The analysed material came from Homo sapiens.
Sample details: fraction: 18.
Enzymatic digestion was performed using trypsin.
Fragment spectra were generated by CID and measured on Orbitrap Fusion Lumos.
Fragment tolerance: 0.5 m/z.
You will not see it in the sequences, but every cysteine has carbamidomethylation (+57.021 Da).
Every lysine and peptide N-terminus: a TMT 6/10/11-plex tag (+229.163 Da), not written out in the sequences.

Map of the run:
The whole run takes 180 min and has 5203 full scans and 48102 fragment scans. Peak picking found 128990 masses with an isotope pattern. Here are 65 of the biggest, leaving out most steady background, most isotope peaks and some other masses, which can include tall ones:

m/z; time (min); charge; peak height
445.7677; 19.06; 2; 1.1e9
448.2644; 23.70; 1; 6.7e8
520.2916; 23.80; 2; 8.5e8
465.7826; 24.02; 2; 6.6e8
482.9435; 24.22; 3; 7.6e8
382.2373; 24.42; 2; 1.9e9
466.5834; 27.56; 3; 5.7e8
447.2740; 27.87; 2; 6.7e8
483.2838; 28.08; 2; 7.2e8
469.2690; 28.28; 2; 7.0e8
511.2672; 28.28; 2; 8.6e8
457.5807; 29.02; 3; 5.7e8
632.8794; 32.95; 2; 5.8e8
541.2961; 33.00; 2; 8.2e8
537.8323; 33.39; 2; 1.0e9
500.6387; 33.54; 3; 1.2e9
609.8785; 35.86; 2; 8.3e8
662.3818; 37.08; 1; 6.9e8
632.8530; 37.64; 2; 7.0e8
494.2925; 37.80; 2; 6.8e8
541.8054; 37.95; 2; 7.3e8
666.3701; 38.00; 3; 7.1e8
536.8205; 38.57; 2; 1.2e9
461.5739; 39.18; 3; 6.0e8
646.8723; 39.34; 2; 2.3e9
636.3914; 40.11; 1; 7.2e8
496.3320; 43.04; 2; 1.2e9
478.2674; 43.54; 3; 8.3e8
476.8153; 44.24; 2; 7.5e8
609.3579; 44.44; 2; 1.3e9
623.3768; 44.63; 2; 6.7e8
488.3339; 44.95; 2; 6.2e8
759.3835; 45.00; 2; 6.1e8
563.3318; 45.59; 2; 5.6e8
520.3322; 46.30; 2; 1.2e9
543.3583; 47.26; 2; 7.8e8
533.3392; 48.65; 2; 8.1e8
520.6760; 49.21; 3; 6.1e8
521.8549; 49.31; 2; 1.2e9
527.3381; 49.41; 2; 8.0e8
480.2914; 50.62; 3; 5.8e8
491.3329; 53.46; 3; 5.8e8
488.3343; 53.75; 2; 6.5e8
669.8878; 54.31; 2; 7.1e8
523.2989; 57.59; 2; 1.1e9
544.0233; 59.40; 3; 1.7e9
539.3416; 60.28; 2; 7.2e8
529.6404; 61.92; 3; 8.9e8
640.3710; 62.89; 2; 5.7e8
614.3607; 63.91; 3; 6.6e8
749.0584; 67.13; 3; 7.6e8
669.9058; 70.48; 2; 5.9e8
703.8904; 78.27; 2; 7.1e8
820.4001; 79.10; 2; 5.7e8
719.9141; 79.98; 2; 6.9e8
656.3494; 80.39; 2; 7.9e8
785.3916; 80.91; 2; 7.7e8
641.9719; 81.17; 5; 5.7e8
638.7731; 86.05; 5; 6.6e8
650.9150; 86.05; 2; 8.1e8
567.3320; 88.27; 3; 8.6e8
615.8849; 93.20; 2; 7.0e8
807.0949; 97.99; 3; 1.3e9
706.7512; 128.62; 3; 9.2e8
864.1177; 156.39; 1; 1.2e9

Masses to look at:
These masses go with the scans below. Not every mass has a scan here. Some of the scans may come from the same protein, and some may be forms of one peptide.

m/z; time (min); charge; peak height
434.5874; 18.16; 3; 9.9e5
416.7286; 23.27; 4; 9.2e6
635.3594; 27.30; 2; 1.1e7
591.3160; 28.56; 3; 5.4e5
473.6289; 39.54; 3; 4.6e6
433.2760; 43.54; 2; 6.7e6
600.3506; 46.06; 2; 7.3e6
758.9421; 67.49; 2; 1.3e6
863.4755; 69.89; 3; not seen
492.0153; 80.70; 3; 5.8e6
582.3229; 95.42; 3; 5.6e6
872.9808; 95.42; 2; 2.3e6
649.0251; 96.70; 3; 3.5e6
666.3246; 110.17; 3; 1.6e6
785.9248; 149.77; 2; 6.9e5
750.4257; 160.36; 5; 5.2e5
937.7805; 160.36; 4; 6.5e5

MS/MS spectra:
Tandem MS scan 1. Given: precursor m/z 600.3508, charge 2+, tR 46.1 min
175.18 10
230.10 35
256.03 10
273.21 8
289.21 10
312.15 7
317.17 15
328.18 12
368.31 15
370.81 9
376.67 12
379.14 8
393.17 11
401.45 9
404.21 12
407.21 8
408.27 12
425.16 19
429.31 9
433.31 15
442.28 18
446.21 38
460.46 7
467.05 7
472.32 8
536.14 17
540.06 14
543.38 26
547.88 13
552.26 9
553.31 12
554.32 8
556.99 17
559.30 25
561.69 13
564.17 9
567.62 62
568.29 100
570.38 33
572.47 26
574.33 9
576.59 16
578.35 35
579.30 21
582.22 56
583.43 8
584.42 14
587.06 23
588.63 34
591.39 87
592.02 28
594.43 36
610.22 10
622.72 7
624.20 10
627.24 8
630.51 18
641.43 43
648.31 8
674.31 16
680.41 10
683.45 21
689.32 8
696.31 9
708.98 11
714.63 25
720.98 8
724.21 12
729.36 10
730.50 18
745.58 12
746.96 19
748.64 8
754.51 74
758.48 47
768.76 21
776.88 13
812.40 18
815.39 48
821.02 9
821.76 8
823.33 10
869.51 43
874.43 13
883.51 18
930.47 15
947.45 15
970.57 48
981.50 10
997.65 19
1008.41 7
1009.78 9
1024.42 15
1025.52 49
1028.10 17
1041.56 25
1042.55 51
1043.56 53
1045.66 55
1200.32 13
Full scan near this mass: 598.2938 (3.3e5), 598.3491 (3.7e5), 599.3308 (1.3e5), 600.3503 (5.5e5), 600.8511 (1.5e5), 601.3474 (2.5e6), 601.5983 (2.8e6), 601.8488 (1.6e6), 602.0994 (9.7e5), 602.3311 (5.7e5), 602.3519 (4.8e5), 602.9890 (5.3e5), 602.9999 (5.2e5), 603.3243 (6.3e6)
Potential peptides:
#1 SELAQGPLR - 0.99
From: PX domain-containing protein 1 (PXDC1, Q5TGL8)
Peak identities: 591.39 -> parent-18^2 | 754.51 -> y7 | 1025.52 -> b8 | 815.39 -> b6 | 758.48 -> b5 | 641.43 -> y6 | 446.21 -> b2 | 570.38 -> y5 | 559.30 -> b3 | 630.51 -> b4 | 442.28 -> y4 | 883.51 -> y8 | 317.17 -> b1 | 553.31 -> y5-17 | 289.21 -> a1 | 175.18 -> y1 | 1008.41 -> b8-17

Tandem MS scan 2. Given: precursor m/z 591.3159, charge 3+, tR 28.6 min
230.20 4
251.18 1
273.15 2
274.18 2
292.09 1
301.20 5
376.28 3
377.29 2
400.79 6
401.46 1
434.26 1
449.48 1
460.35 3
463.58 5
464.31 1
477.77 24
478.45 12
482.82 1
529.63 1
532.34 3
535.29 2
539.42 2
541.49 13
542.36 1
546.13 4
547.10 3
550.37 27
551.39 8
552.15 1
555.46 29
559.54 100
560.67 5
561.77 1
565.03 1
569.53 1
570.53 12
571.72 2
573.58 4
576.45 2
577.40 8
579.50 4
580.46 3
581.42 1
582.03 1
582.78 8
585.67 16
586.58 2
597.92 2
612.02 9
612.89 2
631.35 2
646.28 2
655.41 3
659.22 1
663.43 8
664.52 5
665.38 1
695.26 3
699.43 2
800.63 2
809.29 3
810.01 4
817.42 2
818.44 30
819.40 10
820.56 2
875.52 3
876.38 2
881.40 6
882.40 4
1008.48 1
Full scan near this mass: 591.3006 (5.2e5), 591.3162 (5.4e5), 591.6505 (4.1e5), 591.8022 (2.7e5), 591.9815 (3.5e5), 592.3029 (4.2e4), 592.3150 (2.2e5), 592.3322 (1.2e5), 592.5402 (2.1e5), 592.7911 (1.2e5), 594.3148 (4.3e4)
Potential peptides:
#1 TNSGGGDGPHISSK - 0.99
From: RNA-binding protein 33 (RBM33, Q96EV2)
Peak identities: 818.44 -> b7 | 555.46 -> b10^2 | 550.37 -> y3 | 477.77 -> y7^2 or b9-18^2 | 585.67 -> parent-18^3 | 819.40 -> b7 13C | 612.02 -> b11^2 or y11-18^2 | 551.39 -> y3 13C | 663.43 -> y4 | 376.28 -> y1 | 875.52 -> b8 | 800.63 -> y5 | 876.38 -> b8 13C

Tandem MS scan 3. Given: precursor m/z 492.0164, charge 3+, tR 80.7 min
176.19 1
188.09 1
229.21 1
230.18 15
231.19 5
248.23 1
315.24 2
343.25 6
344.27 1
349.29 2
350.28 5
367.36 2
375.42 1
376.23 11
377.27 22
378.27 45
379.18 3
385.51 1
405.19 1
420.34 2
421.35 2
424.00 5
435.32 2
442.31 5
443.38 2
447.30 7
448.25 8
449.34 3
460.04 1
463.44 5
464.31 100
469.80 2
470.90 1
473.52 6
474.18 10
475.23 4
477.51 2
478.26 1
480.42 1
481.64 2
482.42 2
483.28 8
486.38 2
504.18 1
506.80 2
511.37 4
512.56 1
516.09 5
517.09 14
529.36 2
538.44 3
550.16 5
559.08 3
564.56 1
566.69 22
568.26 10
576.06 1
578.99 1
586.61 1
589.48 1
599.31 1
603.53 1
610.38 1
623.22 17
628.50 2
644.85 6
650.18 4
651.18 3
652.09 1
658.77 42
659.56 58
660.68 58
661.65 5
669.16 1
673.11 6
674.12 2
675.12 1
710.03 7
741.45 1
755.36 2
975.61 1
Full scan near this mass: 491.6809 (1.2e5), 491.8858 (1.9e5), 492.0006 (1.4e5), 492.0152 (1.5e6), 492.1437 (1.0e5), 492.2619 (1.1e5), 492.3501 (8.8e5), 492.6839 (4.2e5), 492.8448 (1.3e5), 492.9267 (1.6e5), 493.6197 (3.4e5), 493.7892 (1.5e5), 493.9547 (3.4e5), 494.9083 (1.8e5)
Potential peptides:
#1 LVSVLKK - 0.90
From: Cyclin-D1-binding protein 1 (CCNDBP1, O95273)
Peak identities: 378.27 -> y6^3 | 566.69 -> y6^2 | 517.09 -> y5^2 | 376.23 -> y1 | 473.52 -> y4^2 | 343.25 -> b1 | 442.31 -> b2 | 550.16 -> b6^2 | 511.37 -> b3-18 | 443.38 -> b2 13C | 512.56 -> b3-18 13C

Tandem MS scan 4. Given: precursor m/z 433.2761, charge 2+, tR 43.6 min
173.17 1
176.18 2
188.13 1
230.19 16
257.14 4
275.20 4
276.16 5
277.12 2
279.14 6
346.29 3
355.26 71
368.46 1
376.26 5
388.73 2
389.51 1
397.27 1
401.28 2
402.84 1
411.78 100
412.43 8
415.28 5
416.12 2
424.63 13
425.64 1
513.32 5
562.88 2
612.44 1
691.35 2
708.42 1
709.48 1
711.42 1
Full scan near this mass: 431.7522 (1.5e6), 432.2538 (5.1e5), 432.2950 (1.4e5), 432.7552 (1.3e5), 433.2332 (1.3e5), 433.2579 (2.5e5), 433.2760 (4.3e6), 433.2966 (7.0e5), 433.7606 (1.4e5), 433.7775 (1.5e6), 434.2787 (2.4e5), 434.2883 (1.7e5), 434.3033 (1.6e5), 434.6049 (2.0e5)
Potential peptides: no confident match

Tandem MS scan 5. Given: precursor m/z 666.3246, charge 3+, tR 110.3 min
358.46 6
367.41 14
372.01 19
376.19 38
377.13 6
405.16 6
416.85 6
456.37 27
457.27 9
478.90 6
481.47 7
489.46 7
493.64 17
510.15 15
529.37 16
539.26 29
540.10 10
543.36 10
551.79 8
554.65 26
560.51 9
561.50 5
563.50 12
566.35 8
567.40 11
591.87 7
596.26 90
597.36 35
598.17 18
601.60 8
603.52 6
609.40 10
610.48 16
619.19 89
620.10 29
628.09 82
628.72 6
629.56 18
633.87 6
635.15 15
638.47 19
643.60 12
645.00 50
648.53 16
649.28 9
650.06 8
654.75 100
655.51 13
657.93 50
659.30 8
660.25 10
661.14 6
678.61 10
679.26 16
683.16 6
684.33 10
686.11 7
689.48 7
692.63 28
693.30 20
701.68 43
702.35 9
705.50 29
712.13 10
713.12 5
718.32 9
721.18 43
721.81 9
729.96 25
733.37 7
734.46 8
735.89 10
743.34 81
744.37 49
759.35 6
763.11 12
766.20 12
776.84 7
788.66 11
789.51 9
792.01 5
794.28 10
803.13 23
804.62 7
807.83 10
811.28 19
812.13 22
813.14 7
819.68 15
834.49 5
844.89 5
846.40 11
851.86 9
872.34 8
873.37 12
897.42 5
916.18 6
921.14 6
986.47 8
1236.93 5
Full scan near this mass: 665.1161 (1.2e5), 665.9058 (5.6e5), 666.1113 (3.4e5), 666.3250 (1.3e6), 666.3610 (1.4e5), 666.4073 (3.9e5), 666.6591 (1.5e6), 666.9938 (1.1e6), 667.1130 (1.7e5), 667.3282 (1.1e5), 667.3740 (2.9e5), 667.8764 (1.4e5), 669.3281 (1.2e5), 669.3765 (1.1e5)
Potential peptides: unidentified

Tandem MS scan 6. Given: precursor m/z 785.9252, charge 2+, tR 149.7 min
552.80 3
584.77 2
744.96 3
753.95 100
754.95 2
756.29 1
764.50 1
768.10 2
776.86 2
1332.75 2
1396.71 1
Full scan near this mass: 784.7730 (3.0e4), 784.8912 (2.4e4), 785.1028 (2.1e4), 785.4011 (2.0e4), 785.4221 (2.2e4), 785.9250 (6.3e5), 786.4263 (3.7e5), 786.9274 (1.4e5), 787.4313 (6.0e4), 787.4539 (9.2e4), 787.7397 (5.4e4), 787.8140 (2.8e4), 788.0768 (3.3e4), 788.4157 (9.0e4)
Potential peptides: none found

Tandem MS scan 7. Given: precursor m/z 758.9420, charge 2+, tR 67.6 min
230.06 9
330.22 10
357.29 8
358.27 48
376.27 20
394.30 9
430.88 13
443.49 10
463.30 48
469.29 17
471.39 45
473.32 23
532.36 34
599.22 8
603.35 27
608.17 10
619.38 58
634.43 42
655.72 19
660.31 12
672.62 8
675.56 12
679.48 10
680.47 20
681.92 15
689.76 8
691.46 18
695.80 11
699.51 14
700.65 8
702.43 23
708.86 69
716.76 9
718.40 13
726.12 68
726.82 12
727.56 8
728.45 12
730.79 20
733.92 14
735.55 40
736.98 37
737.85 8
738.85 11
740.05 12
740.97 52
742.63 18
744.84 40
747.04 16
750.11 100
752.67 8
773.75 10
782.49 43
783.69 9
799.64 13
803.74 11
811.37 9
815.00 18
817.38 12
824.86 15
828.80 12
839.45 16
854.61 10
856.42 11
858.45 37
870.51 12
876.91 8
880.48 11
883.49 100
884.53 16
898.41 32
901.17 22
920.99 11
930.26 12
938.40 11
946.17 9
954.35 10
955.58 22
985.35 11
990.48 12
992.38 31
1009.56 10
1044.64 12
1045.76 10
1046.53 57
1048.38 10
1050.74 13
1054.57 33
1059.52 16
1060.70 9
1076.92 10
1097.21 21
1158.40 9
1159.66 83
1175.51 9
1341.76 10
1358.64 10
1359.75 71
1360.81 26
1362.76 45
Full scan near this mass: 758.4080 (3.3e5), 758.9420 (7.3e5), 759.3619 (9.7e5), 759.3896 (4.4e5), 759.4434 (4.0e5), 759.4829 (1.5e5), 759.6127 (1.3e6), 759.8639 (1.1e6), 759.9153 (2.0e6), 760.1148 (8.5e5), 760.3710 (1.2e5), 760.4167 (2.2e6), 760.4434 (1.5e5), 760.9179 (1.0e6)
Potential peptides:
#1 QLYTYGVSK - 0.99
From: Breast cancer type 2 susceptibility protein (BRCA2, P51587)
Peak identities: 750.11 -> parent-18^2 | 883.49 -> y6 | 1159.66 -> y8 | 619.38 -> y4 | 1046.53 -> y7 | 463.30 -> y2 | 358.27 -> b1 | 471.39 -> b2 | 782.49 -> y5 | 634.43 -> b3 | 735.55 -> b4 | 1054.57 -> b7 | 898.41 -> b5 | 955.58 -> b6 | 376.27 -> y1 | 884.53 -> y6 13C | 718.40 -> b4-17 | 870.51 -> a5 | 880.48 -> b5-18 | 330.22 -> a1

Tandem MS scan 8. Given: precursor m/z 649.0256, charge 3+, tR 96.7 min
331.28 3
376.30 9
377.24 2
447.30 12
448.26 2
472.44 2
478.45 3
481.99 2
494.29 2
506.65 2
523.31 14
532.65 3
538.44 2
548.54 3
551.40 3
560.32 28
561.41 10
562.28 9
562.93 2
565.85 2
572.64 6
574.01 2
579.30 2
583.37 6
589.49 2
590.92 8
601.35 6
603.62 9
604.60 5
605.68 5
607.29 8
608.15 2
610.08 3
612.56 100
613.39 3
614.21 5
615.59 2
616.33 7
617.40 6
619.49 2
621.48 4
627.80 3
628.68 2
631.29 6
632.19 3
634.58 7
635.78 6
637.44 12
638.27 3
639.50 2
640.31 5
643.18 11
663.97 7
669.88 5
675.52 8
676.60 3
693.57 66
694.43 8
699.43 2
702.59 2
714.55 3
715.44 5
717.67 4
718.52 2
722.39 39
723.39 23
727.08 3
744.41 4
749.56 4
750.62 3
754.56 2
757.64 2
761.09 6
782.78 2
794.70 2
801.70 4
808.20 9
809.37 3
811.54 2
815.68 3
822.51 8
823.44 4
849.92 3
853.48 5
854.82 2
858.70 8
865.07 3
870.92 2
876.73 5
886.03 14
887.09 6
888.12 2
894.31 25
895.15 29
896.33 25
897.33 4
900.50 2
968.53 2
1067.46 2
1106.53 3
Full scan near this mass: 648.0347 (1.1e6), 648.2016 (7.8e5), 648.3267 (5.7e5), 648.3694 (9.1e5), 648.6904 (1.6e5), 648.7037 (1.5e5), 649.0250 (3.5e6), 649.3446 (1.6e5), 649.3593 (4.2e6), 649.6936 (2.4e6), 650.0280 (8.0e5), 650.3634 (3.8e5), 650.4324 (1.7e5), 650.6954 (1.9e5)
Potential peptides:
#1 TYLDMNRFDLAK - 0.99
From: Vacuolar protein sorting-associated protein 18 homolog (VPS18, Q9P253)
Peak identities: 612.56 -> y8^2 | 693.57 -> b9^2 | 722.39 -> b4 | 560.32 -> y3 | 723.39 -> b4 13C | 447.30 -> y2 | 643.18 -> parent-18^3 | 561.41 -> y3 13C | 808.20 -> y11^2 | 376.30 -> y1 | 675.52 -> y4 | 822.51 -> y5 | 607.29 -> b3 | 669.88 -> y9^2 | 853.48 -> b5 | 823.44 -> y5 13C | 676.60 -> y4 13C | 331.28 -> b1 | 494.29 -> b2 | 448.26 -> y2 13C | 377.24 -> y1 13C | 608.15 -> b3 13C

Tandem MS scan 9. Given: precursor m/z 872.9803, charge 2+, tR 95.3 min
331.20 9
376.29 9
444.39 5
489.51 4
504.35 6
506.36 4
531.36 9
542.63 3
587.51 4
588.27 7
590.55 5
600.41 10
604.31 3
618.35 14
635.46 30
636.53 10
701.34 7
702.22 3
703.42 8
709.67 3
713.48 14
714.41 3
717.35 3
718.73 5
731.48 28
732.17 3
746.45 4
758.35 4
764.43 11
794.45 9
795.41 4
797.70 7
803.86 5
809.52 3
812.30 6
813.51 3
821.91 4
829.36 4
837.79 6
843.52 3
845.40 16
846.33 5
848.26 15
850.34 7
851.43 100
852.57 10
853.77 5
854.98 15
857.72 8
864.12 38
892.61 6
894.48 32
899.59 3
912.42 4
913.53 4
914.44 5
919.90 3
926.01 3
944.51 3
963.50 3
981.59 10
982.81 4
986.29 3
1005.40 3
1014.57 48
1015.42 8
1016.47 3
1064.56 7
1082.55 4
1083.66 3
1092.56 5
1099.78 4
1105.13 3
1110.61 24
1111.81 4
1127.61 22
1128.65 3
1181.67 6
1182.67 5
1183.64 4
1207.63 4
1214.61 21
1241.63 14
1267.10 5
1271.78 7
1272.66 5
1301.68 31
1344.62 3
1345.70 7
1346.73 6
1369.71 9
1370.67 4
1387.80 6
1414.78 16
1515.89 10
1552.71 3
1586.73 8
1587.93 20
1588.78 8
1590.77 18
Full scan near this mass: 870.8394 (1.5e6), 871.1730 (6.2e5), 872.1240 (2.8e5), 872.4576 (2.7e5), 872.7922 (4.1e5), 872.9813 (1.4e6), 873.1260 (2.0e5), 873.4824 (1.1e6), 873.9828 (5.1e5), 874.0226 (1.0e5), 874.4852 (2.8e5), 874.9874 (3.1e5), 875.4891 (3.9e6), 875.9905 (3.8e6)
Potential peptides:
#1 TLSSLYSEMQK - 0.99
From: Osteopetrosis-associated transmembrane protein 1 (OSTM1, Q86WC4)
Peak identities: 851.43 -> y5 | 1014.57 -> y6 | 864.12 -> parent-18^2 | 894.48 -> b6 | 1301.68 -> y9 | 635.46 -> y3 | 731.48 -> b5 | 1110.61 -> b8 | 1127.61 -> y7 | 1214.61 -> y8 | 1414.78 -> y10 | 618.35 -> b4 | 713.48 -> b5-18 | 1241.63 -> b9 | 764.43 -> y4 | 636.53 -> y3 13C | 852.57 -> y5 13C | 981.59 -> b7 | 600.41 -> b4-18 | 1369.71 -> b10 | 376.29 -> y1 | 531.36 -> b3 | 331.20 -> b1 | 703.42 -> a5 | 1015.42 -> y6 13C | 504.35 -> y2 | 1092.56 -> b8-18 | 444.39 -> b2 | 1370.67 -> b10 13C | 746.45 -> y4-18 | 1128.65 -> y7 13C | 963.50 -> b7-18 | 714.41 -> b5-18 13C

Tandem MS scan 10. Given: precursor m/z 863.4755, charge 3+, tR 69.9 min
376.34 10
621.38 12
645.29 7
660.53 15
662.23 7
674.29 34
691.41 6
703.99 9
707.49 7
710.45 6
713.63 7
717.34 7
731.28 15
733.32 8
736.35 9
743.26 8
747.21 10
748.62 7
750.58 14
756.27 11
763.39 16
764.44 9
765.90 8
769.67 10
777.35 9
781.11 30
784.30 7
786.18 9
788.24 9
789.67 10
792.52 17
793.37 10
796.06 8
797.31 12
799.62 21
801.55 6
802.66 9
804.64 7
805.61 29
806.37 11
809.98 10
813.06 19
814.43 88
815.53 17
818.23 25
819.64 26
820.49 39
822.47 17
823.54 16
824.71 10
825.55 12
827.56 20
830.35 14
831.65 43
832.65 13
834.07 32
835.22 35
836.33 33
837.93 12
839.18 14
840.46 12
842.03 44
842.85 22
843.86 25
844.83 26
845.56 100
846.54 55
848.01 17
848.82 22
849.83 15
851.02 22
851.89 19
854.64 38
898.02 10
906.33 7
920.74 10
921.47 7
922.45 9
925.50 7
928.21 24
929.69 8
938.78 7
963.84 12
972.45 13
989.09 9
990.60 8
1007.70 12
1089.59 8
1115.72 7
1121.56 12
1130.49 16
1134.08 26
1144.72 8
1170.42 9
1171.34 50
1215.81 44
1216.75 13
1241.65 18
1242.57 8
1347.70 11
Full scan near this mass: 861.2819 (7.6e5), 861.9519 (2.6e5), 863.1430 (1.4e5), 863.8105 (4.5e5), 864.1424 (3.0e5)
Potential peptides:
#1 VQMELCKPPQTSPNSGK - 0.99
From: Ras association domain-containing protein 3 (RASSF3, Q86WH2)
Peak identities: 835.22 -> b10^2 | 674.29 -> b7^2 | 1241.65 -> y10 | 731.28 -> y5 | 830.35 -> b5 | 972.45 -> b6-18 | 621.38 -> y10^2 | 1347.70 -> b7 | 376.34 -> y1 | 990.60 -> b6 | 1242.57 -> y10 13C | 929.69 -> b12^2 | 1144.72 -> y9 | 717.34 -> b4 | 801.55 -> y6-17

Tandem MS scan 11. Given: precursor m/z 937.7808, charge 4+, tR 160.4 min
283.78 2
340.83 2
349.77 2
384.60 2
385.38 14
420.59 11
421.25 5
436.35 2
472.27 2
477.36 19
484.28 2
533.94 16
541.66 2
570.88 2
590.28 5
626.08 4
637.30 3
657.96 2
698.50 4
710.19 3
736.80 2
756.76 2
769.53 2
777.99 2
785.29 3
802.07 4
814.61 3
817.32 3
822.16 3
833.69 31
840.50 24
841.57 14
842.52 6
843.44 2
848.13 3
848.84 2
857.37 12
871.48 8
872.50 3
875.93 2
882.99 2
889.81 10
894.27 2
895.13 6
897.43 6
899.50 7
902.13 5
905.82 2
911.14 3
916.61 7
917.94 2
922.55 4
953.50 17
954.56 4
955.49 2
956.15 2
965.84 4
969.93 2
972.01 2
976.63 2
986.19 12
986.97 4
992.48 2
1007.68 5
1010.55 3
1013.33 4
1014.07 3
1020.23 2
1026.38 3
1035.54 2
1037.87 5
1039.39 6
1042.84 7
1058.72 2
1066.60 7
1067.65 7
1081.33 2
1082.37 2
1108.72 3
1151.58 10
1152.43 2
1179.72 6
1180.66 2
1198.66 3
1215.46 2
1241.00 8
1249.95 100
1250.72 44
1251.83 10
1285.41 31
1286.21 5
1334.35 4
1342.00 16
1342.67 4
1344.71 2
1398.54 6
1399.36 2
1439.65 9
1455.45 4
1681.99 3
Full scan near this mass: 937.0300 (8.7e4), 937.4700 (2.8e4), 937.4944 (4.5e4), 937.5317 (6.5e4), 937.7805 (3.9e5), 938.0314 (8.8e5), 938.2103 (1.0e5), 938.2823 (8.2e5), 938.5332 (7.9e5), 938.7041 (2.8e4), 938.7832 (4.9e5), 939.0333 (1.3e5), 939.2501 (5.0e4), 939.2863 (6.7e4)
Potential peptides:
#1 GPVTNAAILLAPVSMLSSDFRPSLPLPHFNK - 0.99
From: WD repeat-containing protein 18 (WDR18, Q9BV38)
Peak identities: 1249.95 -> y20^2 | 833.69 -> y20^3 | 1285.41 -> y21^2 | 840.50 -> b7 | 477.36 -> b8^2 | 953.50 -> b8 | 1342.00 -> y22^2 | 533.94 -> b9^2 | 385.38 -> b6^2 | 841.57 -> b7 13C | 986.19 -> y15^2 | 857.37 -> y21^3 | 420.59 -> b7^2 | 1151.58 -> y18^2 | 889.81 -> b16^2 | 1439.65 -> b26^2 | 871.48 -> y5 | 1066.60 -> b9 | 1179.72 -> b10 | 954.56 -> b8 13C | 1334.35 -> b24^2 | 698.50 -> b5 | 637.30 -> y3 | 1681.99 -> y12 | 872.50 -> y5 13C | 1180.66 -> b10 13C

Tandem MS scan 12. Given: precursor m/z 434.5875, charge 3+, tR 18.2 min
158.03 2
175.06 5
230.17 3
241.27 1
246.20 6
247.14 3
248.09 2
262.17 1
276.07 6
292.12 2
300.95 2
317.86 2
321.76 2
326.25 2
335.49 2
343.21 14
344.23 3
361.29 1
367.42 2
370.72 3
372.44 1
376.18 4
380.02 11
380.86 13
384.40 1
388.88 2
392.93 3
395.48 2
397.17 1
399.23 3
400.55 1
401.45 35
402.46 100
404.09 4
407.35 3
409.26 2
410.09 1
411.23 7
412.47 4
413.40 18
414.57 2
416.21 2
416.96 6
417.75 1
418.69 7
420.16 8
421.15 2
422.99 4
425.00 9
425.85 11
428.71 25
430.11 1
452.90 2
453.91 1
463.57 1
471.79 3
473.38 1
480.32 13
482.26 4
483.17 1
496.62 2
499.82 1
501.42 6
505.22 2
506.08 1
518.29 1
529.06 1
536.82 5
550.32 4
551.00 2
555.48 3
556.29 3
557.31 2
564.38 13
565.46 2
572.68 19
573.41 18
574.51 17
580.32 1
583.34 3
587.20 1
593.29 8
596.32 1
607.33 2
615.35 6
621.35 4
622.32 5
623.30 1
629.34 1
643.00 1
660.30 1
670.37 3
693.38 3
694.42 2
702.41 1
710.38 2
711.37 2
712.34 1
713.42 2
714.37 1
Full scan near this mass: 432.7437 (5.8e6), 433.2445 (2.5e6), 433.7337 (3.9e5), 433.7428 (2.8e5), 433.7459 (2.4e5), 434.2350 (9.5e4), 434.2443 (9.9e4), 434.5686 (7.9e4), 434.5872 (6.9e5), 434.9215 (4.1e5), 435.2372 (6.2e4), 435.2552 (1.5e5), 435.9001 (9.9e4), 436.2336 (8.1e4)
Potential peptides:
#1 ISANSTRPAR - 0.99
From: Breast cancer type 2 susceptibility protein (BRCA2, P51587)
Peak identities: 402.46 -> b6^2 | 401.45 -> y7^2 | 428.71 -> parent-18^3 | 343.21 -> y3 or b1 | 480.32 -> y9^2 or b7^2 | 564.38 -> b9^2 | 246.20 -> y2 | 615.35 -> b4 | 175.06 -> y1 | 482.26 -> y4-17 | 483.17 -> y4-17 13C

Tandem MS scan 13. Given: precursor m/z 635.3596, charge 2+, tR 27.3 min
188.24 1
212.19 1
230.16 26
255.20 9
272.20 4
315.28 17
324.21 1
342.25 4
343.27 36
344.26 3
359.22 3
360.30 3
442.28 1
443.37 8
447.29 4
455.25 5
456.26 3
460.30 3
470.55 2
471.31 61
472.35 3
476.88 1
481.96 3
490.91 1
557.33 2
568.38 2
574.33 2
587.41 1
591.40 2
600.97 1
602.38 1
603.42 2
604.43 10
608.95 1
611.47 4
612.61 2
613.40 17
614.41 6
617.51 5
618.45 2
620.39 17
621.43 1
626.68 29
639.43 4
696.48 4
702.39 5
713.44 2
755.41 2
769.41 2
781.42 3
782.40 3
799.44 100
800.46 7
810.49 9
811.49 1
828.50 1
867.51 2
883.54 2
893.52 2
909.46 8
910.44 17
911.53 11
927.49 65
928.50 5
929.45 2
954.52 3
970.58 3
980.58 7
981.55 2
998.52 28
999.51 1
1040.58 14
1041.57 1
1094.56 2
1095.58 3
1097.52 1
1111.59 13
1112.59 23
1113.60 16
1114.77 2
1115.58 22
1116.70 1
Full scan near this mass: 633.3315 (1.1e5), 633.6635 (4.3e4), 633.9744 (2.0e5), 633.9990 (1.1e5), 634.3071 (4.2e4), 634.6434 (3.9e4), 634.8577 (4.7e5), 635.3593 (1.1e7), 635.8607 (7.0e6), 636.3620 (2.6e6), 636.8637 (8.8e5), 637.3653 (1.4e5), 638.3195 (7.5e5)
Potential peptides:
#1 IQPAGNTSPR - 0.99
From: Casein kinase I isoform epsilon (CSNK1E, P49674)
Peak identities: 799.44 -> y8 | 927.49 -> y9 | 471.31 -> b2 | 343.27 -> b1 | 626.68 -> parent-18^2 | 998.52 -> b8 | 910.44 -> y9-17 | 315.28 -> a1 | 613.40 -> y6-18 | 255.20 -> y2-17 | 810.49 -> b6 | 909.46 -> y9-18 | 443.37 -> a2 | 800.46 -> y8 13C | 980.58 -> b8-18 | 614.41 -> y6-18 13C | 928.50 -> y9 13C | 702.39 -> y7 | 611.47 -> a4 | 696.48 -> b5 | 272.20 -> y2 | 639.43 -> b4 | 342.25 -> y3-17 | 460.30 -> y4 | 472.35 -> b2 13C | 359.22 -> y3 | 1095.58 -> b9 | 970.58 -> a8 | 781.42 -> y8-18 | 893.52 -> b7-18 | 557.33 -> y5-17 | 883.54 -> a7 | 999.51 -> b8 13C | 811.49 -> b6 13C

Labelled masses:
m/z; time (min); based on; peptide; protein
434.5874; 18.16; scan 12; ISANSTRPAR; BRCA2
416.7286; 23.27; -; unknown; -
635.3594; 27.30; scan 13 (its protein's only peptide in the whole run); IQPAGNTSPR; CSNK1E (rests on one peptide)
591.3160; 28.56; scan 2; TNSGGGDGPHISSK; RBM33
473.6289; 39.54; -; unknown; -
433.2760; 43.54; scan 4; unknown; -
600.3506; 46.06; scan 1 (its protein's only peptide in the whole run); SELAQGPLR; PXDC1 (rests on one peptide)
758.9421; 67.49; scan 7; QLYTYGVSK; BRCA2
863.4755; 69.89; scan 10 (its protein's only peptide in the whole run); VQMELCKPPQTSPNSGK; RASSF3 (rests on one peptide)
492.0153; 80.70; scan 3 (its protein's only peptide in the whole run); LVSVLKK; CCNDBP1 (rests on one peptide)
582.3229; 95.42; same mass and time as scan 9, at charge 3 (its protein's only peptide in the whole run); TLSSLYSEMQK; OSTM1 (rests on one peptide)
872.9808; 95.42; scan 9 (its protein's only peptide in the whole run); TLSSLYSEMQK; OSTM1 (rests on one peptide)
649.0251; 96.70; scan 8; TYLDMNRFDLAK; VPS18
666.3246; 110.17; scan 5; unknown; -
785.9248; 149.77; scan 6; unknown; -
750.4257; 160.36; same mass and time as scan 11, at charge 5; GPVTNAAILLAPVSMLSSDFRPSLPLPHFNK; WDR18
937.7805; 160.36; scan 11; GPVTNAAILLAPVSMLSSDFRPSLPLPHFNK; WDR18

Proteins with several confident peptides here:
- Scans 7 and 12: 2 peptides of Breast cancer type 2 susceptibility protein (BRCA2, P51587). These scans cover residues 2539-2547 and 2778-2787 of its 3418 residues.